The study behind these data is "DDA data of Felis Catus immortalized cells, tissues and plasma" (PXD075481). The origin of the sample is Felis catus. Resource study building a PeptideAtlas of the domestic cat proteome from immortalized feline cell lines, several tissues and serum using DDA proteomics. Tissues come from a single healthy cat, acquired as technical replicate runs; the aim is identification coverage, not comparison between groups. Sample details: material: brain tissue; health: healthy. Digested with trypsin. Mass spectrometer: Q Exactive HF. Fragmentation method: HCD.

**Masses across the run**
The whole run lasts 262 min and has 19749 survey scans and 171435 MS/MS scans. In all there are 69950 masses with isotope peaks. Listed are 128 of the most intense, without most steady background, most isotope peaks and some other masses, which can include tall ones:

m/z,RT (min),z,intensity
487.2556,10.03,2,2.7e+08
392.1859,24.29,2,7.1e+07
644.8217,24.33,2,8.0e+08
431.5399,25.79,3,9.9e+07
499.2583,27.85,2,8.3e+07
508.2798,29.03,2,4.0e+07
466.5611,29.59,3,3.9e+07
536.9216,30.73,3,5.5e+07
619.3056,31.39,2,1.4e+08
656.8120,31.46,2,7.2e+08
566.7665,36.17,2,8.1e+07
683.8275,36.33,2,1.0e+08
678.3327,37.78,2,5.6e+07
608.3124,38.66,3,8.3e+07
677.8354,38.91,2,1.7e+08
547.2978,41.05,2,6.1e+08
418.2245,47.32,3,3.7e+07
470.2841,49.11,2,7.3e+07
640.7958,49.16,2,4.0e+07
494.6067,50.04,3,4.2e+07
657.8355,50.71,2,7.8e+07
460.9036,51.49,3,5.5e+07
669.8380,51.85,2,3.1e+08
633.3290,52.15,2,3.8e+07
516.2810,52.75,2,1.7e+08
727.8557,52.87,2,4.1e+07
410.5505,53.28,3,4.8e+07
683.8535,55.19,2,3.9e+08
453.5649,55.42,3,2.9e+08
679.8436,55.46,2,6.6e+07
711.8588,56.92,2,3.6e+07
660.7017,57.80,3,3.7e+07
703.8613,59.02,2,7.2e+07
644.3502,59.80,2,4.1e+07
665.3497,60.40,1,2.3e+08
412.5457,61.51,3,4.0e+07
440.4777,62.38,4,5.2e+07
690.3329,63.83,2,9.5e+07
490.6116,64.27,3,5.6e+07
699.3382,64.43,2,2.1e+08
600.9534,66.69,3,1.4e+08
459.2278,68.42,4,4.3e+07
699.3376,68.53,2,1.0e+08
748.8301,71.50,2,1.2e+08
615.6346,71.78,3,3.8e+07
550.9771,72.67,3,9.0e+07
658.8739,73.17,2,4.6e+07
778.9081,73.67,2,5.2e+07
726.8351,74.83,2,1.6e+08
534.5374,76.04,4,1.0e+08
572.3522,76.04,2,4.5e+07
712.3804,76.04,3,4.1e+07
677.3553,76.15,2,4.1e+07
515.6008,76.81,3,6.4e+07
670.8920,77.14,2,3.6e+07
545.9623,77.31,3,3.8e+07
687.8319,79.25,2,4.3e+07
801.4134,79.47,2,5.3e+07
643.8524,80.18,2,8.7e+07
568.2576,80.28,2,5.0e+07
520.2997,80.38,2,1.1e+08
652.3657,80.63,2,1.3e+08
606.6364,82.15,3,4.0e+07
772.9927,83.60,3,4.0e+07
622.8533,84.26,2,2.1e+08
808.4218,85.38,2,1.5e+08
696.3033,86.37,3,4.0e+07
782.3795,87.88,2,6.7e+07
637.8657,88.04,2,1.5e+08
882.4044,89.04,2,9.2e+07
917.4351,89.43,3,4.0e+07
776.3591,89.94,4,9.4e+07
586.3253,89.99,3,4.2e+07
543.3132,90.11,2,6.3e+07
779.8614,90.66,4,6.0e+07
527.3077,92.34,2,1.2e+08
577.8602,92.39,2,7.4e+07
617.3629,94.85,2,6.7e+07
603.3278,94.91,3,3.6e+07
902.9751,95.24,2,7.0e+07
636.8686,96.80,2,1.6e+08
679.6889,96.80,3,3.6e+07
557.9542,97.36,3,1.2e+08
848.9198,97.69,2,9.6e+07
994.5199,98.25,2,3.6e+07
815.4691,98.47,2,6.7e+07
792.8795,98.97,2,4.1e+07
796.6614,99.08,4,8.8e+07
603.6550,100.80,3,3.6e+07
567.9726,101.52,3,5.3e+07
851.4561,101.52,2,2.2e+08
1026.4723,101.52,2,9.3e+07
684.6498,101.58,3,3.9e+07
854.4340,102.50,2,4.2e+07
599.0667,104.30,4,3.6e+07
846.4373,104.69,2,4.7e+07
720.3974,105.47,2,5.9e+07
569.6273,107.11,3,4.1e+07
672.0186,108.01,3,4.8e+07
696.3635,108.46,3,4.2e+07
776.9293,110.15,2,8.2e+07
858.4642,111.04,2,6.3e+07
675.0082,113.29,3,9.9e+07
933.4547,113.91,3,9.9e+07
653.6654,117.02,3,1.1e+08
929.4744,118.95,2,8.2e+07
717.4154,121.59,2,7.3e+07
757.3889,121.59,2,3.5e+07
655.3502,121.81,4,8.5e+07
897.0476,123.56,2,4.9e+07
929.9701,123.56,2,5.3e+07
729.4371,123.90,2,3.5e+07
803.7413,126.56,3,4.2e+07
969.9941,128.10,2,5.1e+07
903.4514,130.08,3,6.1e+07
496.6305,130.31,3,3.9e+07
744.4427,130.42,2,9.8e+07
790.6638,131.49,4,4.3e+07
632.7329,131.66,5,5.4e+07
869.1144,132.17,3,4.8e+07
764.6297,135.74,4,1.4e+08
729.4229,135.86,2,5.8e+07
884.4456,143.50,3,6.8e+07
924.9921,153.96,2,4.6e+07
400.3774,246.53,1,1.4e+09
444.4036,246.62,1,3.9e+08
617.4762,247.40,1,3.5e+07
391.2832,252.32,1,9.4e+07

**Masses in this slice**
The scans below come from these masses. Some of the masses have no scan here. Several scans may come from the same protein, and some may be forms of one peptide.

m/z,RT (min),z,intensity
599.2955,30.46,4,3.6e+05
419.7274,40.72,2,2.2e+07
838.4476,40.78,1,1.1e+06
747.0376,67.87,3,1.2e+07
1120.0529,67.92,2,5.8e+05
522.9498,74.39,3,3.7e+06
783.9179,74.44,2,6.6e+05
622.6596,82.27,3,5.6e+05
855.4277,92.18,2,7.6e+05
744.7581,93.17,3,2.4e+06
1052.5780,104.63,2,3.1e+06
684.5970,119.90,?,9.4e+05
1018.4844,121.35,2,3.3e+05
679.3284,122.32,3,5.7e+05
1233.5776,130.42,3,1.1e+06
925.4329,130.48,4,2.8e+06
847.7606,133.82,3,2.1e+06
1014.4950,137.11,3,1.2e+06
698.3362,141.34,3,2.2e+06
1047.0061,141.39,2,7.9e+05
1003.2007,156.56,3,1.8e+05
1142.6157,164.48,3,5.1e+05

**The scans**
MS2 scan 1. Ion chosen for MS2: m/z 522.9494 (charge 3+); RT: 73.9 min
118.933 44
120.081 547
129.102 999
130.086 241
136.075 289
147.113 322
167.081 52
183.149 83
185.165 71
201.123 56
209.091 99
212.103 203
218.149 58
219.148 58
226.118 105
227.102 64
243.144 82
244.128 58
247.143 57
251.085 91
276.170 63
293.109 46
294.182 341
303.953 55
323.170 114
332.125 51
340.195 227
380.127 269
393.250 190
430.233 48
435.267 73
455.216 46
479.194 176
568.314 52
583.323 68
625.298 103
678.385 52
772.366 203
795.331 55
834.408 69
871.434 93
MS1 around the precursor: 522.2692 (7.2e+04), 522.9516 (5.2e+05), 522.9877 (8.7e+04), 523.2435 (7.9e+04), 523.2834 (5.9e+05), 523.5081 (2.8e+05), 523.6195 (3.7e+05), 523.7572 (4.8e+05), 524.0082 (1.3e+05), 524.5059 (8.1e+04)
Candidate: KDPNKLVFCEVFK - firm, 99%
Labelled peaks: 129.102 = y_1-H2O, 120.081 = F immonium, 294.182 = y_2, 147.113 = y_1, 380.127 = int. FCE, 130.086 = y_1-NH3, 340.195 = b_6-NH3++, 212.103 = int. PN, 772.366 = y_6, 393.250 = y_3, 479.194 = int. VFCE, 323.170 = b_3-H2O, 226.118 = b_2-H2O, 625.298 = y_5, 871.434 = y_7, 251.085 = int. FC, 243.144 = int. NK, 583.323 = b_5, 227.102 = b_2-NH3, 276.170 = y_2-H2O, 219.148 = int. VF-CO, 244.128 = b_2, 247.143 = int. VF, 678.385 = b_6-H2O, 332.125 = int. CEV

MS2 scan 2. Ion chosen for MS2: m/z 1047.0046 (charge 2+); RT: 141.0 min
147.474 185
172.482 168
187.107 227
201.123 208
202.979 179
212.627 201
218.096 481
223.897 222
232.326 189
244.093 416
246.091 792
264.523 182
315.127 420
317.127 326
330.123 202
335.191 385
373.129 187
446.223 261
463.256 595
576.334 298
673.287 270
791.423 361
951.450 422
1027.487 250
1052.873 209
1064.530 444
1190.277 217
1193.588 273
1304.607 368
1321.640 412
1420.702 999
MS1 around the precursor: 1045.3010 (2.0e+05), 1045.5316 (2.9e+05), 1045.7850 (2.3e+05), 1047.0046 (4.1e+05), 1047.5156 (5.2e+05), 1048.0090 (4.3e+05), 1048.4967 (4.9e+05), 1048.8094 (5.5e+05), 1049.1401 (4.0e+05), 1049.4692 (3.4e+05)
Candidate: NMADQIVQEIC[+57.0215]SQIQSTK - firm, 99%
Labelled peaks: 1420.702 = y_12, 246.091 = b_2, 463.256 = y_4, 218.096 = a_2, 1064.530 = y_9, 951.450 = y_8, 315.127 = int. ADQ, 244.093 = int. DQ, 1321.640 = y_11, 335.191 = y_3, 1304.607 = y_11-NH3, 791.423 = y_7, 317.127 = b_3, 576.334 = y_5, 1193.588 = y_10, 673.287 = b_6, 446.223 = y_4-NH3

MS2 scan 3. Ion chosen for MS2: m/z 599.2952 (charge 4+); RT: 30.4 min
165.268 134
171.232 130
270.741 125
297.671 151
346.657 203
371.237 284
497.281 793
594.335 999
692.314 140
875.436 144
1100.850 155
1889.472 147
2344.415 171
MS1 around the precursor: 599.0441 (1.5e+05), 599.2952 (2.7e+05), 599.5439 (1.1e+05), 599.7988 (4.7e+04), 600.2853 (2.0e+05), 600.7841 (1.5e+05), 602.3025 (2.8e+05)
Candidate: not identified

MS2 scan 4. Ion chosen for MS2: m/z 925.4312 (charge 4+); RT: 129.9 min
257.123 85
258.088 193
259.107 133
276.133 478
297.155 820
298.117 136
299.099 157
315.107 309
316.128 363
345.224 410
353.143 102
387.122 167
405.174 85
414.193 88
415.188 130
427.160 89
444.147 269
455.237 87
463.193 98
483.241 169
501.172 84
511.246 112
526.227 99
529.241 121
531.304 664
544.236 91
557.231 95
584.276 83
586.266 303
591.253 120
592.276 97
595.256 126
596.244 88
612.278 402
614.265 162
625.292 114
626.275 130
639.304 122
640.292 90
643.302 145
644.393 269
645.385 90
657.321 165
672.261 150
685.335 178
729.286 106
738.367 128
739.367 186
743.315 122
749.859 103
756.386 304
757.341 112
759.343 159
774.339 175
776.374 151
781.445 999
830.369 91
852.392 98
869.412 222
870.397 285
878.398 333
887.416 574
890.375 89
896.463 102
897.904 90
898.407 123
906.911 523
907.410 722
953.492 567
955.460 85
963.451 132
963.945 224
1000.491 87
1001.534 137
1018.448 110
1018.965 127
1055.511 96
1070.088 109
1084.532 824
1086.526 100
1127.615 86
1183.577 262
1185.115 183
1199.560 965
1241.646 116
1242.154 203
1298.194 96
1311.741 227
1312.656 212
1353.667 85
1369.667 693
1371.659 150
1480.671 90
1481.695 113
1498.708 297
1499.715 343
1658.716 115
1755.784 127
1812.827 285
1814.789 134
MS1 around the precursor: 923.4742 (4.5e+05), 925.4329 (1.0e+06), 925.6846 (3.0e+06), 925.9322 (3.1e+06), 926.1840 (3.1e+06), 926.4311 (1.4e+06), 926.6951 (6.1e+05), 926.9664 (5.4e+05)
Candidate: IAGTNAEVMPAQWEFQIGPC[+57.0215]EGIDMGDHLWVAR - firm, 99%
Labelled peaks: 781.445 = y_6, 1199.560 = y_10, 1084.532 = y_9, 297.155 = int. PAQ, 907.410 = y_16++ isotope, 1369.667 = b_13, 531.304 = y_4, 887.416 = b_9, 953.492 = y_8, 906.911 = y_16++, 276.133 = int. FQ, 345.224 = y_3, 612.278 = int. PAQWE, 316.128 = int. WE, 1499.715 = b_14 isotope, 878.398 = y_15++, 756.386 = b_8, 1498.708 = b_14, 1812.827 = y_16, 870.397 = b_9-NH3, 644.393 = y_5, 1183.577 = b_12, 963.945 = y_17++ isotope, 869.412 = b_9-H2O, 1312.656 = y_11, 258.088 = int. PC[+57.0215], 739.367 = b_8-NH3, 685.335 = y_12++, 657.321 = b_7, 759.343 = int. PAQWEF, 672.261 = int. PC[+57.0215]EGID, 298.117 = int. WE-H2O, 963.451 = y_17++, 738.367 = b_8-H2O, 1018.965 = y_18-NH3++, 1755.784 = y_15, 898.407 = y_16-NH3++, 639.304 = b_7-H2O, 591.253 = int. QWEF, 1658.716 = y_14, 511.246 = b_6-NH3, 749.859 = y_13++, 896.463 = y_7, 1055.511 = b_11, 640.292 = b_7-NH3, 897.904 = y_16-H2O++, 1480.671 = b_14-H2O, 405.174 = int. EFQ

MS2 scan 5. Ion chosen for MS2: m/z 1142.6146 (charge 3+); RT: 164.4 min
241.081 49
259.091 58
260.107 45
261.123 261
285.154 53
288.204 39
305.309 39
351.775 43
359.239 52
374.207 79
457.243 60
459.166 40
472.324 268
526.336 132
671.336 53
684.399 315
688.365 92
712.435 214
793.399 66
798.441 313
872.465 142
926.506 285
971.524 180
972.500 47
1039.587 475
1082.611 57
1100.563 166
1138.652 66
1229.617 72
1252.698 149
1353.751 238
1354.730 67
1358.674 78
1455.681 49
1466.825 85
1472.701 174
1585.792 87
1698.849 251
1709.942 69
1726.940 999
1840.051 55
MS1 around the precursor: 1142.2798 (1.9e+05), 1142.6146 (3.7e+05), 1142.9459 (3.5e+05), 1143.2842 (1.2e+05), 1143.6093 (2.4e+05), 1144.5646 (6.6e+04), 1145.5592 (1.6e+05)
Candidate: not identified

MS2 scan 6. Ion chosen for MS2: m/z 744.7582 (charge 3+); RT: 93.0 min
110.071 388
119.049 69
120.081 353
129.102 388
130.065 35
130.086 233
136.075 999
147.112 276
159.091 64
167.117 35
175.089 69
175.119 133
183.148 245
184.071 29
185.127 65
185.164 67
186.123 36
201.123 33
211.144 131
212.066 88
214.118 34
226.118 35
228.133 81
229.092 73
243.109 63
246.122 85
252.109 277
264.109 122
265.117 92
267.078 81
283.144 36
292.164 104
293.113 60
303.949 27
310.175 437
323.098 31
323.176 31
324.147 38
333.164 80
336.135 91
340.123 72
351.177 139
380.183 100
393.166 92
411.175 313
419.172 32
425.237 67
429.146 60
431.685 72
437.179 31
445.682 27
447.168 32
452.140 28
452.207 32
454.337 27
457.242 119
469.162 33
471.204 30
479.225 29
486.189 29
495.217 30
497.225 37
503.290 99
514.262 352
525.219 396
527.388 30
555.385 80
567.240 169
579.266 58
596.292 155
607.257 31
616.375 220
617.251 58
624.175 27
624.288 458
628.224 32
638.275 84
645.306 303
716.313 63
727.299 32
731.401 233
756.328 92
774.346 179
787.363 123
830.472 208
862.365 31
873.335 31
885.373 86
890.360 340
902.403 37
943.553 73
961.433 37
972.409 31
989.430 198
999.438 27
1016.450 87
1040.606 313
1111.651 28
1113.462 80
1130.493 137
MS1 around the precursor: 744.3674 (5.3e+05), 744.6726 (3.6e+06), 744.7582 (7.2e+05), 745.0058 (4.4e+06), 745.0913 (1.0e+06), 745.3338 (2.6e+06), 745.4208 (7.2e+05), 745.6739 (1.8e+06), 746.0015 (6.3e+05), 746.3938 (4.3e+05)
Candidate: KILVTPPQEDAPLVDITNIR - good, 90%
Labelled peaks: 1040.606 = y_9, 731.401 = y_6, 616.375 = y_5, 830.472 = y_7, 175.119 = y_1, 503.290 = y_4, 555.385 = b_5, 943.553 = y_8, 527.388 = a_5, 1111.651 = y_10, 454.337 = b_4

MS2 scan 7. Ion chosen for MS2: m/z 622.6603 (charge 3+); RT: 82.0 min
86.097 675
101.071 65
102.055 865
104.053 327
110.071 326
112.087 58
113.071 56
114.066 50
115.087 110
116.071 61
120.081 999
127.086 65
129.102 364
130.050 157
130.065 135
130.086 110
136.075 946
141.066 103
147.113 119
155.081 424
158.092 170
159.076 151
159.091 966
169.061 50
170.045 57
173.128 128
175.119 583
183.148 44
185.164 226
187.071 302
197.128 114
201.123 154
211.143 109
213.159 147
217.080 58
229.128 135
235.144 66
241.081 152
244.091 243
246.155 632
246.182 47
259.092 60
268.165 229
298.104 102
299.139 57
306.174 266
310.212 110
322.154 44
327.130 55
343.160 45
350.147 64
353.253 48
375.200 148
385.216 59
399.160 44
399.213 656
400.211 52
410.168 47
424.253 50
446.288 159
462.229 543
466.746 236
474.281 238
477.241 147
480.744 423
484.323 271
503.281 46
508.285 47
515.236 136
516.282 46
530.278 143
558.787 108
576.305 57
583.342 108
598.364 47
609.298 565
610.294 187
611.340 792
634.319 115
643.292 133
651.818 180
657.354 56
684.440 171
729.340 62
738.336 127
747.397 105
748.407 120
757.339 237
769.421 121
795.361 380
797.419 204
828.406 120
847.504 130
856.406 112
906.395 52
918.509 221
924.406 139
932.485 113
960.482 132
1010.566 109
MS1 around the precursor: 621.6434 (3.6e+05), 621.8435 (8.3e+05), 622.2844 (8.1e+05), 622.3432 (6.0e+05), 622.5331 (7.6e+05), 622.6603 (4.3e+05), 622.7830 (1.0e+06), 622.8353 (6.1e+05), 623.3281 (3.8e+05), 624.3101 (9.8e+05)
Candidate: RGWDQNVYYTVPLVR - firm, 99%
Labelled peaks: 159.091 = W immonium, 136.075 = Y immonium, 86.097 = L/I immonium, 175.119 = y_1, 484.323 = y_4, 757.339 = b_6, 684.440 = y_6, 158.092 = y_1-NH3, 515.236 = b_4, 643.292 = b_5, 847.504 = y_7, 828.406 = a_7, 856.406 = b_7, 310.212 = int. VPL, 1010.566 = y_8, 101.071 = Q immonium, 729.340 = a_6, 112.087 = R-NH3 immonium, 400.211 = b_3, 424.253 = y_7++, 322.154 = b_5++

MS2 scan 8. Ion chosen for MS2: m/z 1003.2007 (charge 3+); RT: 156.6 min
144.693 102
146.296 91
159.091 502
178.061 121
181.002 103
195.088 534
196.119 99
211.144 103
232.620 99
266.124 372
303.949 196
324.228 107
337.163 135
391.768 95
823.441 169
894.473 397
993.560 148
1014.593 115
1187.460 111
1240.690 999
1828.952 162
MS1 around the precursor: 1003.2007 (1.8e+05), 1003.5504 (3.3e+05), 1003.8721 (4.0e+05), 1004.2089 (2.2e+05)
Candidate: GHAAPILYAVWAEAGFLPEEELLNLRK - good, 90%
Labelled peaks: 1240.690 = y_10, 195.088 = b_2, 159.091 = W immonium, 894.473 = b_9, 266.124 = b_3, 823.441 = b_8, 1828.952 = y_16, 993.560 = b_10, 337.163 = b_4, 1014.593 = y_8, 324.228 = int. PIL, 211.144 = int. PI

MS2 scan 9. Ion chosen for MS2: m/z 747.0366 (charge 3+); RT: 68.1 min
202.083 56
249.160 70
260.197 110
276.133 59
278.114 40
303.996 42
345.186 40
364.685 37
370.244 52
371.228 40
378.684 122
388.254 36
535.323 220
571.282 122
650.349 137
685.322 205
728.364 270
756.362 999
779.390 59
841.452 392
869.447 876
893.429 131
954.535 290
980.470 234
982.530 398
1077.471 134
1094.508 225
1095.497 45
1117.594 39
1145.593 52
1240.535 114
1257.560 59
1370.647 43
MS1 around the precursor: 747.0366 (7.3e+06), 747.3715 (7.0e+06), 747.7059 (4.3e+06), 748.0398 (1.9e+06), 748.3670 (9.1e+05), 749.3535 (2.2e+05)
Candidate: TSRPENAIIYNSNEDFQIK - firm, 99%
Labelled peaks: 756.362 = b_7, 869.447 = b_8, 982.530 = b_9, 841.452 = a_8, 954.535 = a_9, 728.364 = a_7, 980.470 = y_8, 1094.508 = y_9, 535.323 = y_4, 685.322 = b_6, 650.349 = y_5, 1077.471 = y_9-NH3, 893.429 = y_7, 571.282 = b_5, 378.684 = b_7++, 1240.535 = y_10-NH3, 260.197 = y_2, 276.133 = int. FQ, 779.390 = y_6, 1257.560 = y_10, 202.083 = int. NS, 1145.593 = b_10, 370.244 = y_3-H2O, 1370.647 = y_11, 371.228 = y_3-NH3, 345.186 = b_3, 278.114 = int. YN, 1117.594 = a_10, 388.254 = y_3

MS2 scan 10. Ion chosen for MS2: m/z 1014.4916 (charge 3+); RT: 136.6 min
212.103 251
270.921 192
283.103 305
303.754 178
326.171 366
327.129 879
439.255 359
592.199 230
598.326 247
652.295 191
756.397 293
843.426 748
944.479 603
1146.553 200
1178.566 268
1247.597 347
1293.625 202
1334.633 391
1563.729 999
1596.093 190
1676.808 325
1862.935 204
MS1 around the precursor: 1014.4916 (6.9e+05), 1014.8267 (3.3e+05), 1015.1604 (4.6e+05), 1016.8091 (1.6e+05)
Candidate: EGNPNDPIDLLWLGTASTMATSASSHLNK isolated at M+1 - good, 85%; EGNPN[+0.9840]DPIDLLWLGTASTMATSASSHLNK - speculative, 5%
The 1 Da shift has two readings: isotope or deamidation.
Labelled peaks, taking the likeliest candidate: 1563.729 = y_16, 327.129 = int. PND, 843.426 = y_8, 944.479 = y_9, 1334.633 = y_13, 326.171 = int. DPI, 439.255 = int. PIDL, 1247.597 = y_12, 1676.808 = y_17, 283.103 = b_3-H2O, 756.397 = y_7, 1178.566 = b_11, 212.103 = int. NP, 598.326 = y_5, 1146.553 = y_11, 652.295 = int. PNDPID

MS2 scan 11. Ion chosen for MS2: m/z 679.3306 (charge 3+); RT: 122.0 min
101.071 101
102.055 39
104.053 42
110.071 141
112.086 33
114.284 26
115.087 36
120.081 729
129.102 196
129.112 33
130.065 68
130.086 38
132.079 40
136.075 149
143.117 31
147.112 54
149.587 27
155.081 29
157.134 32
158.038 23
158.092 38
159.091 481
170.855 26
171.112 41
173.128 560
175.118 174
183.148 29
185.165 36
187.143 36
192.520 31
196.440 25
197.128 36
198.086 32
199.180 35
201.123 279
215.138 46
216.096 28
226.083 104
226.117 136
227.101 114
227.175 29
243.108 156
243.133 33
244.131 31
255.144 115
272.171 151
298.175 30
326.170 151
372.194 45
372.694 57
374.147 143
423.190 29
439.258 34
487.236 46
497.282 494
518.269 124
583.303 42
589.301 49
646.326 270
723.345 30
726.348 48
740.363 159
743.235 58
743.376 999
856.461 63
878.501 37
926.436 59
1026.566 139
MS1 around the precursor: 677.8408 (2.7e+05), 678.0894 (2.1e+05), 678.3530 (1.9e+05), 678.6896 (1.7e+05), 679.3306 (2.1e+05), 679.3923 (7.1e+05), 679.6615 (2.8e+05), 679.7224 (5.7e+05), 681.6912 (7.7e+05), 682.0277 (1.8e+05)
Candidate: NQMLLEFSFWNEPQPR - firm, 99%
Labelled peaks: 120.081 = F immonium, 497.282 = y_4, 159.091 = W immonium, 175.118 = y_1, 740.363 = y_6, 243.108 = b_2, 272.171 = y_2, 374.147 = b_3, 255.144 = y_2-NH3, 226.083 = b_2-NH3, 101.071 = Q immonium, 926.436 = y_7, 487.236 = b_4, 104.053 = M immonium, 102.055 = E immonium, 158.092 = y_1-NH3, 112.086 = R-NH3 immonium, 129.112 = R immonium, 723.345 = y_6-NH3

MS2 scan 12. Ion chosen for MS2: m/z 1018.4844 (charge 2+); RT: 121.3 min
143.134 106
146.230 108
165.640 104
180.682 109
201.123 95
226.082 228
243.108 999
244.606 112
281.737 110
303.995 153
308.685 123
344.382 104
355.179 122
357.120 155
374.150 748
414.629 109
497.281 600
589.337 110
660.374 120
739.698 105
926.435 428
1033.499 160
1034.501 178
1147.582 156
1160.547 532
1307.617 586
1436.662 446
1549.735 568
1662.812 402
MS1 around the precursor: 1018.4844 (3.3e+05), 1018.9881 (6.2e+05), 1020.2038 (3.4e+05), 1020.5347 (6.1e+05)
The same neutral mass as scan 11, in a different charge state. Recurring here: scan 11's b_2, b_3, y_4 and y_7.
Candidate: NQMLLEFSFWNEPQPR - firm, 99%
Labelled peaks: 243.108 = b_2, 374.150 = b_3, 497.281 = y_4, 1307.617 = y_10, 1549.735 = y_12, 1160.547 = y_9, 1436.662 = y_11, 926.435 = y_7, 1662.812 = y_13, 226.082 = b_2-NH3, 357.120 = b_3-NH3

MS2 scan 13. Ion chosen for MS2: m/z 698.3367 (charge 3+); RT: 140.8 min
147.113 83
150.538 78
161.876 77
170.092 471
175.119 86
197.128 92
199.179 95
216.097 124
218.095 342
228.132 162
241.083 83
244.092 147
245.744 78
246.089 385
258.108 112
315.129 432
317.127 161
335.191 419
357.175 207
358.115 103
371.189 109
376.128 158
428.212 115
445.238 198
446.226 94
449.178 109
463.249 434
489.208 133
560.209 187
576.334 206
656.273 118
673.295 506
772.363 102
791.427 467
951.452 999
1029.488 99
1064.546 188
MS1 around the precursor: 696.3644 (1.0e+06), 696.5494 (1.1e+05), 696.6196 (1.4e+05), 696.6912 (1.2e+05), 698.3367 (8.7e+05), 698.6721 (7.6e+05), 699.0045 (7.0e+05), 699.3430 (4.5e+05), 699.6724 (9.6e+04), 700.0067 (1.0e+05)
The same neutral mass as scan 2, in a different charge state and at about the same time. Shared peaks include that scan's b_3, b_6, y_3, y_4, y_5, y_7, y_8 and y_9.
Candidate: NMADQIVQEIC[+57.0215]SQIQSTK - firm, 99%
Labelled peaks: 951.452 = y_8, 673.295 = b_6, 791.427 = y_7, 463.249 = y_4, 315.129 = int. ADQ, 335.191 = y_3, 246.089 = b_2, 218.095 = a_2, 357.175 = int. DQI, 576.334 = y_5, 445.238 = y_4-H2O, 1064.546 = y_9, 560.209 = b_5, 228.132 = int. VQ, 317.127 = b_3, 376.128 = int. C[+57.0215]SQ, 244.092 = int. DQ, 489.208 = int. IC[+57.0215]SQ, 216.097 = int. SQ, 656.273 = b_6-NH3, 428.212 = int. ADQI, 258.108 = int. QE, 371.189 = int. QEI, 358.115 = int. C[+57.0215]SQ-H2O, 772.363 = b_7, 446.226 = y_4-NH3, 147.113 = y_1

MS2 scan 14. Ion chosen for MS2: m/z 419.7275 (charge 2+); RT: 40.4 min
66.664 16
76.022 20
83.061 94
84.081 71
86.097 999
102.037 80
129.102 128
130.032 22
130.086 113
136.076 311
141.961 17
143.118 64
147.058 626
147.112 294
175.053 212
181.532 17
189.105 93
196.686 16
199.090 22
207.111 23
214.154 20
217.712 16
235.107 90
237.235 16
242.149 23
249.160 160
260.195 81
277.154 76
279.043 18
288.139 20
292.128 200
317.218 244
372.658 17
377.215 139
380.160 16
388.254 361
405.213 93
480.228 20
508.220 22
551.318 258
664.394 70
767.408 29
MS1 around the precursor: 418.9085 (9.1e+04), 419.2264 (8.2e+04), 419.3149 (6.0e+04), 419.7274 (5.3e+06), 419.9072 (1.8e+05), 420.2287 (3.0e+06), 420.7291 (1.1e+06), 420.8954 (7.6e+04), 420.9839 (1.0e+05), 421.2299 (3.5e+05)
Candidate: ACLYAGIK - firm, 99%
Labelled peaks: 86.097 = L/I immonium, 147.058 = a_2, 388.254 = y_4, 136.076 = Y immonium, 147.112 = y_1, 551.318 = y_5, 317.218 = y_3, 175.053 = b_2, 292.128 = int. YAG, 249.160 = int. LY-CO, 129.102 = y_1-H2O, 130.086 = y_1-NH3, 405.213 = int. LYAG, 235.107 = int. YA, 260.195 = y_2, 277.154 = int. LY, 84.081 = K-NH3 immonium, 664.394 = y_6, 767.408 = y_7, 242.149 = int. AGI, 207.111 = int. YA-CO, 288.139 = b_3, 380.160 = int. CLY

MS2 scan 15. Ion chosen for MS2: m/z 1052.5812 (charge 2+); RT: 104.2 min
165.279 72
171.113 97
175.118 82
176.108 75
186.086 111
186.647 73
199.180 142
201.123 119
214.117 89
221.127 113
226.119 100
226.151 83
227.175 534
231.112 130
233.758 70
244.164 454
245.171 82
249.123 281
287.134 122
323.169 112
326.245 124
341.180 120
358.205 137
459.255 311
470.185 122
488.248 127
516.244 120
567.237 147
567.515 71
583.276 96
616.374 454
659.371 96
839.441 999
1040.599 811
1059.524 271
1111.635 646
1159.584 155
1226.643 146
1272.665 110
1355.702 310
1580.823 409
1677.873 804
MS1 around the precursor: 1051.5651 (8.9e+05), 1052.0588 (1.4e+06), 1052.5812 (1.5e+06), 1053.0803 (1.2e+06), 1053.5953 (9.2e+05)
Against scan 6, the neutral mass is about 128.10 Da lighter. The peaks in common include scan 6's y_1, y_5, y_9 and y_10.
Candidate: ILVTPPQEDAPLVDITNIR - firm, 99%
Labelled peaks: 839.441 = y_15++, 1040.599 = y_9, 1677.873 = y_15, 1111.635 = y_10, 227.175 = b_2, 616.374 = y_5, 1580.823 = y_14, 1355.702 = y_12, 567.237 = int. PPQED, 199.180 = a_2, 326.245 = b_3, 470.185 = int. PQED, 201.123 = int. VT, 323.169 = int. PPQ, 226.119 = int. PQ, 175.118 = y_1

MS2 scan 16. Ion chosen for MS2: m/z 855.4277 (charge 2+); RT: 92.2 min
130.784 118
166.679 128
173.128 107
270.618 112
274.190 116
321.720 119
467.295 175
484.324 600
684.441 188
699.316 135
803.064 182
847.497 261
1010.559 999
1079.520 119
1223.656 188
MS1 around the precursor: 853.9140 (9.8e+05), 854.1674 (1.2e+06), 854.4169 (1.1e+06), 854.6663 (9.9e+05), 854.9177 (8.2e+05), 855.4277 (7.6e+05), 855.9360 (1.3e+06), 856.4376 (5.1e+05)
Compared with scan 7, the neutral mass is about 156.12 Da lighter. The peaks in common include scan 7's y_4, y_6, y_7 and y_8.
Candidate: GWDQNVYYTVPLVR - good, 90%
Labelled peaks: 1010.559 = y_8, 484.324 = y_4, 847.497 = y_7, 1223.656 = y_10, 684.441 = y_6, 467.295 = y_4-NH3, 274.190 = y_2

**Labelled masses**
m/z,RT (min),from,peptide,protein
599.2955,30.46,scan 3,unknown,-
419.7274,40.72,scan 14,ACLYAGIK,GLUL
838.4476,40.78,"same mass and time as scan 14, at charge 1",ACLYAGIK,GLUL
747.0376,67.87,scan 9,TSRPENAIIYNSNEDFQIK,TKT
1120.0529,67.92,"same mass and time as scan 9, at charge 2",TSRPENAIIYNSNEDFQIK,TKT
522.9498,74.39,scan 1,KDPNKLVFCEVFK,GLUL
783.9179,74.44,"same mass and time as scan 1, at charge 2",KDPNKLVFCEVFK,GLUL
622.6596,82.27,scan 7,RGWDQNVYYTVPLVR,NIPSNAP1
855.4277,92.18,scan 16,GWDQNVYYTVPLVR,NIPSNAP1
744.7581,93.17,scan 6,KILVTPPQEDAPLVDITNIR,TKT
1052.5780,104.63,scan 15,ILVTPPQEDAPLVDITNIR,TKT
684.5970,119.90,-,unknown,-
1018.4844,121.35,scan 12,NQMLLEFSFWNEPQPR,NIPSNAP1
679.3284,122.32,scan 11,NQMLLEFSFWNEPQPR,NIPSNAP1
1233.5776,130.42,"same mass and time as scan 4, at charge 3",IAGTNAEVMPAQWEFQIGPC[+57.0215]EGIDMGDHLWVAR,GLUL
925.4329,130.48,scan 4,IAGTNAEVMPAQWEFQIGPC[+57.0215]EGIDMGDHLWVAR,GLUL
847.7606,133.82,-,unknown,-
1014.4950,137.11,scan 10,EGNPNDPIDLLWLGTASTMATSASSHLNK isolated at M+1,GLUL
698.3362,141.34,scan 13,NMADQIVQEIC[+57.0215]SQIQSTK,TKT
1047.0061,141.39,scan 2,NMADQIVQEIC[+57.0215]SQIQSTK,TKT
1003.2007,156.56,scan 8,GHAAPILYAVWAEAGFLPEEELLNLRK,TKT
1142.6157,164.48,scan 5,unknown,-

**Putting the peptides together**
- Scans 1, 4, 10 and 14: 4 peptides of Glutamine synthetase (GLUL, A0ABI7WDJ3). These scans cover residues 116-144, 224-236 and 315-355 of its 506 residues.
- Scans 2, 6, 8, 9, 13 and 15: 5 peptides of Transketolase (TKT, A0ABI7YVR3). These scans cover residues 76-102, 328-365 and 535-553 of its 686 residues.
- Scans 7, 11, 12 and 16: 3 peptides of NIPSNAP domain-containing protein (NIPSNAP1, A0ABI7ZCK1). These scans cover residues 210-225 and 300-314 of its 330 residues.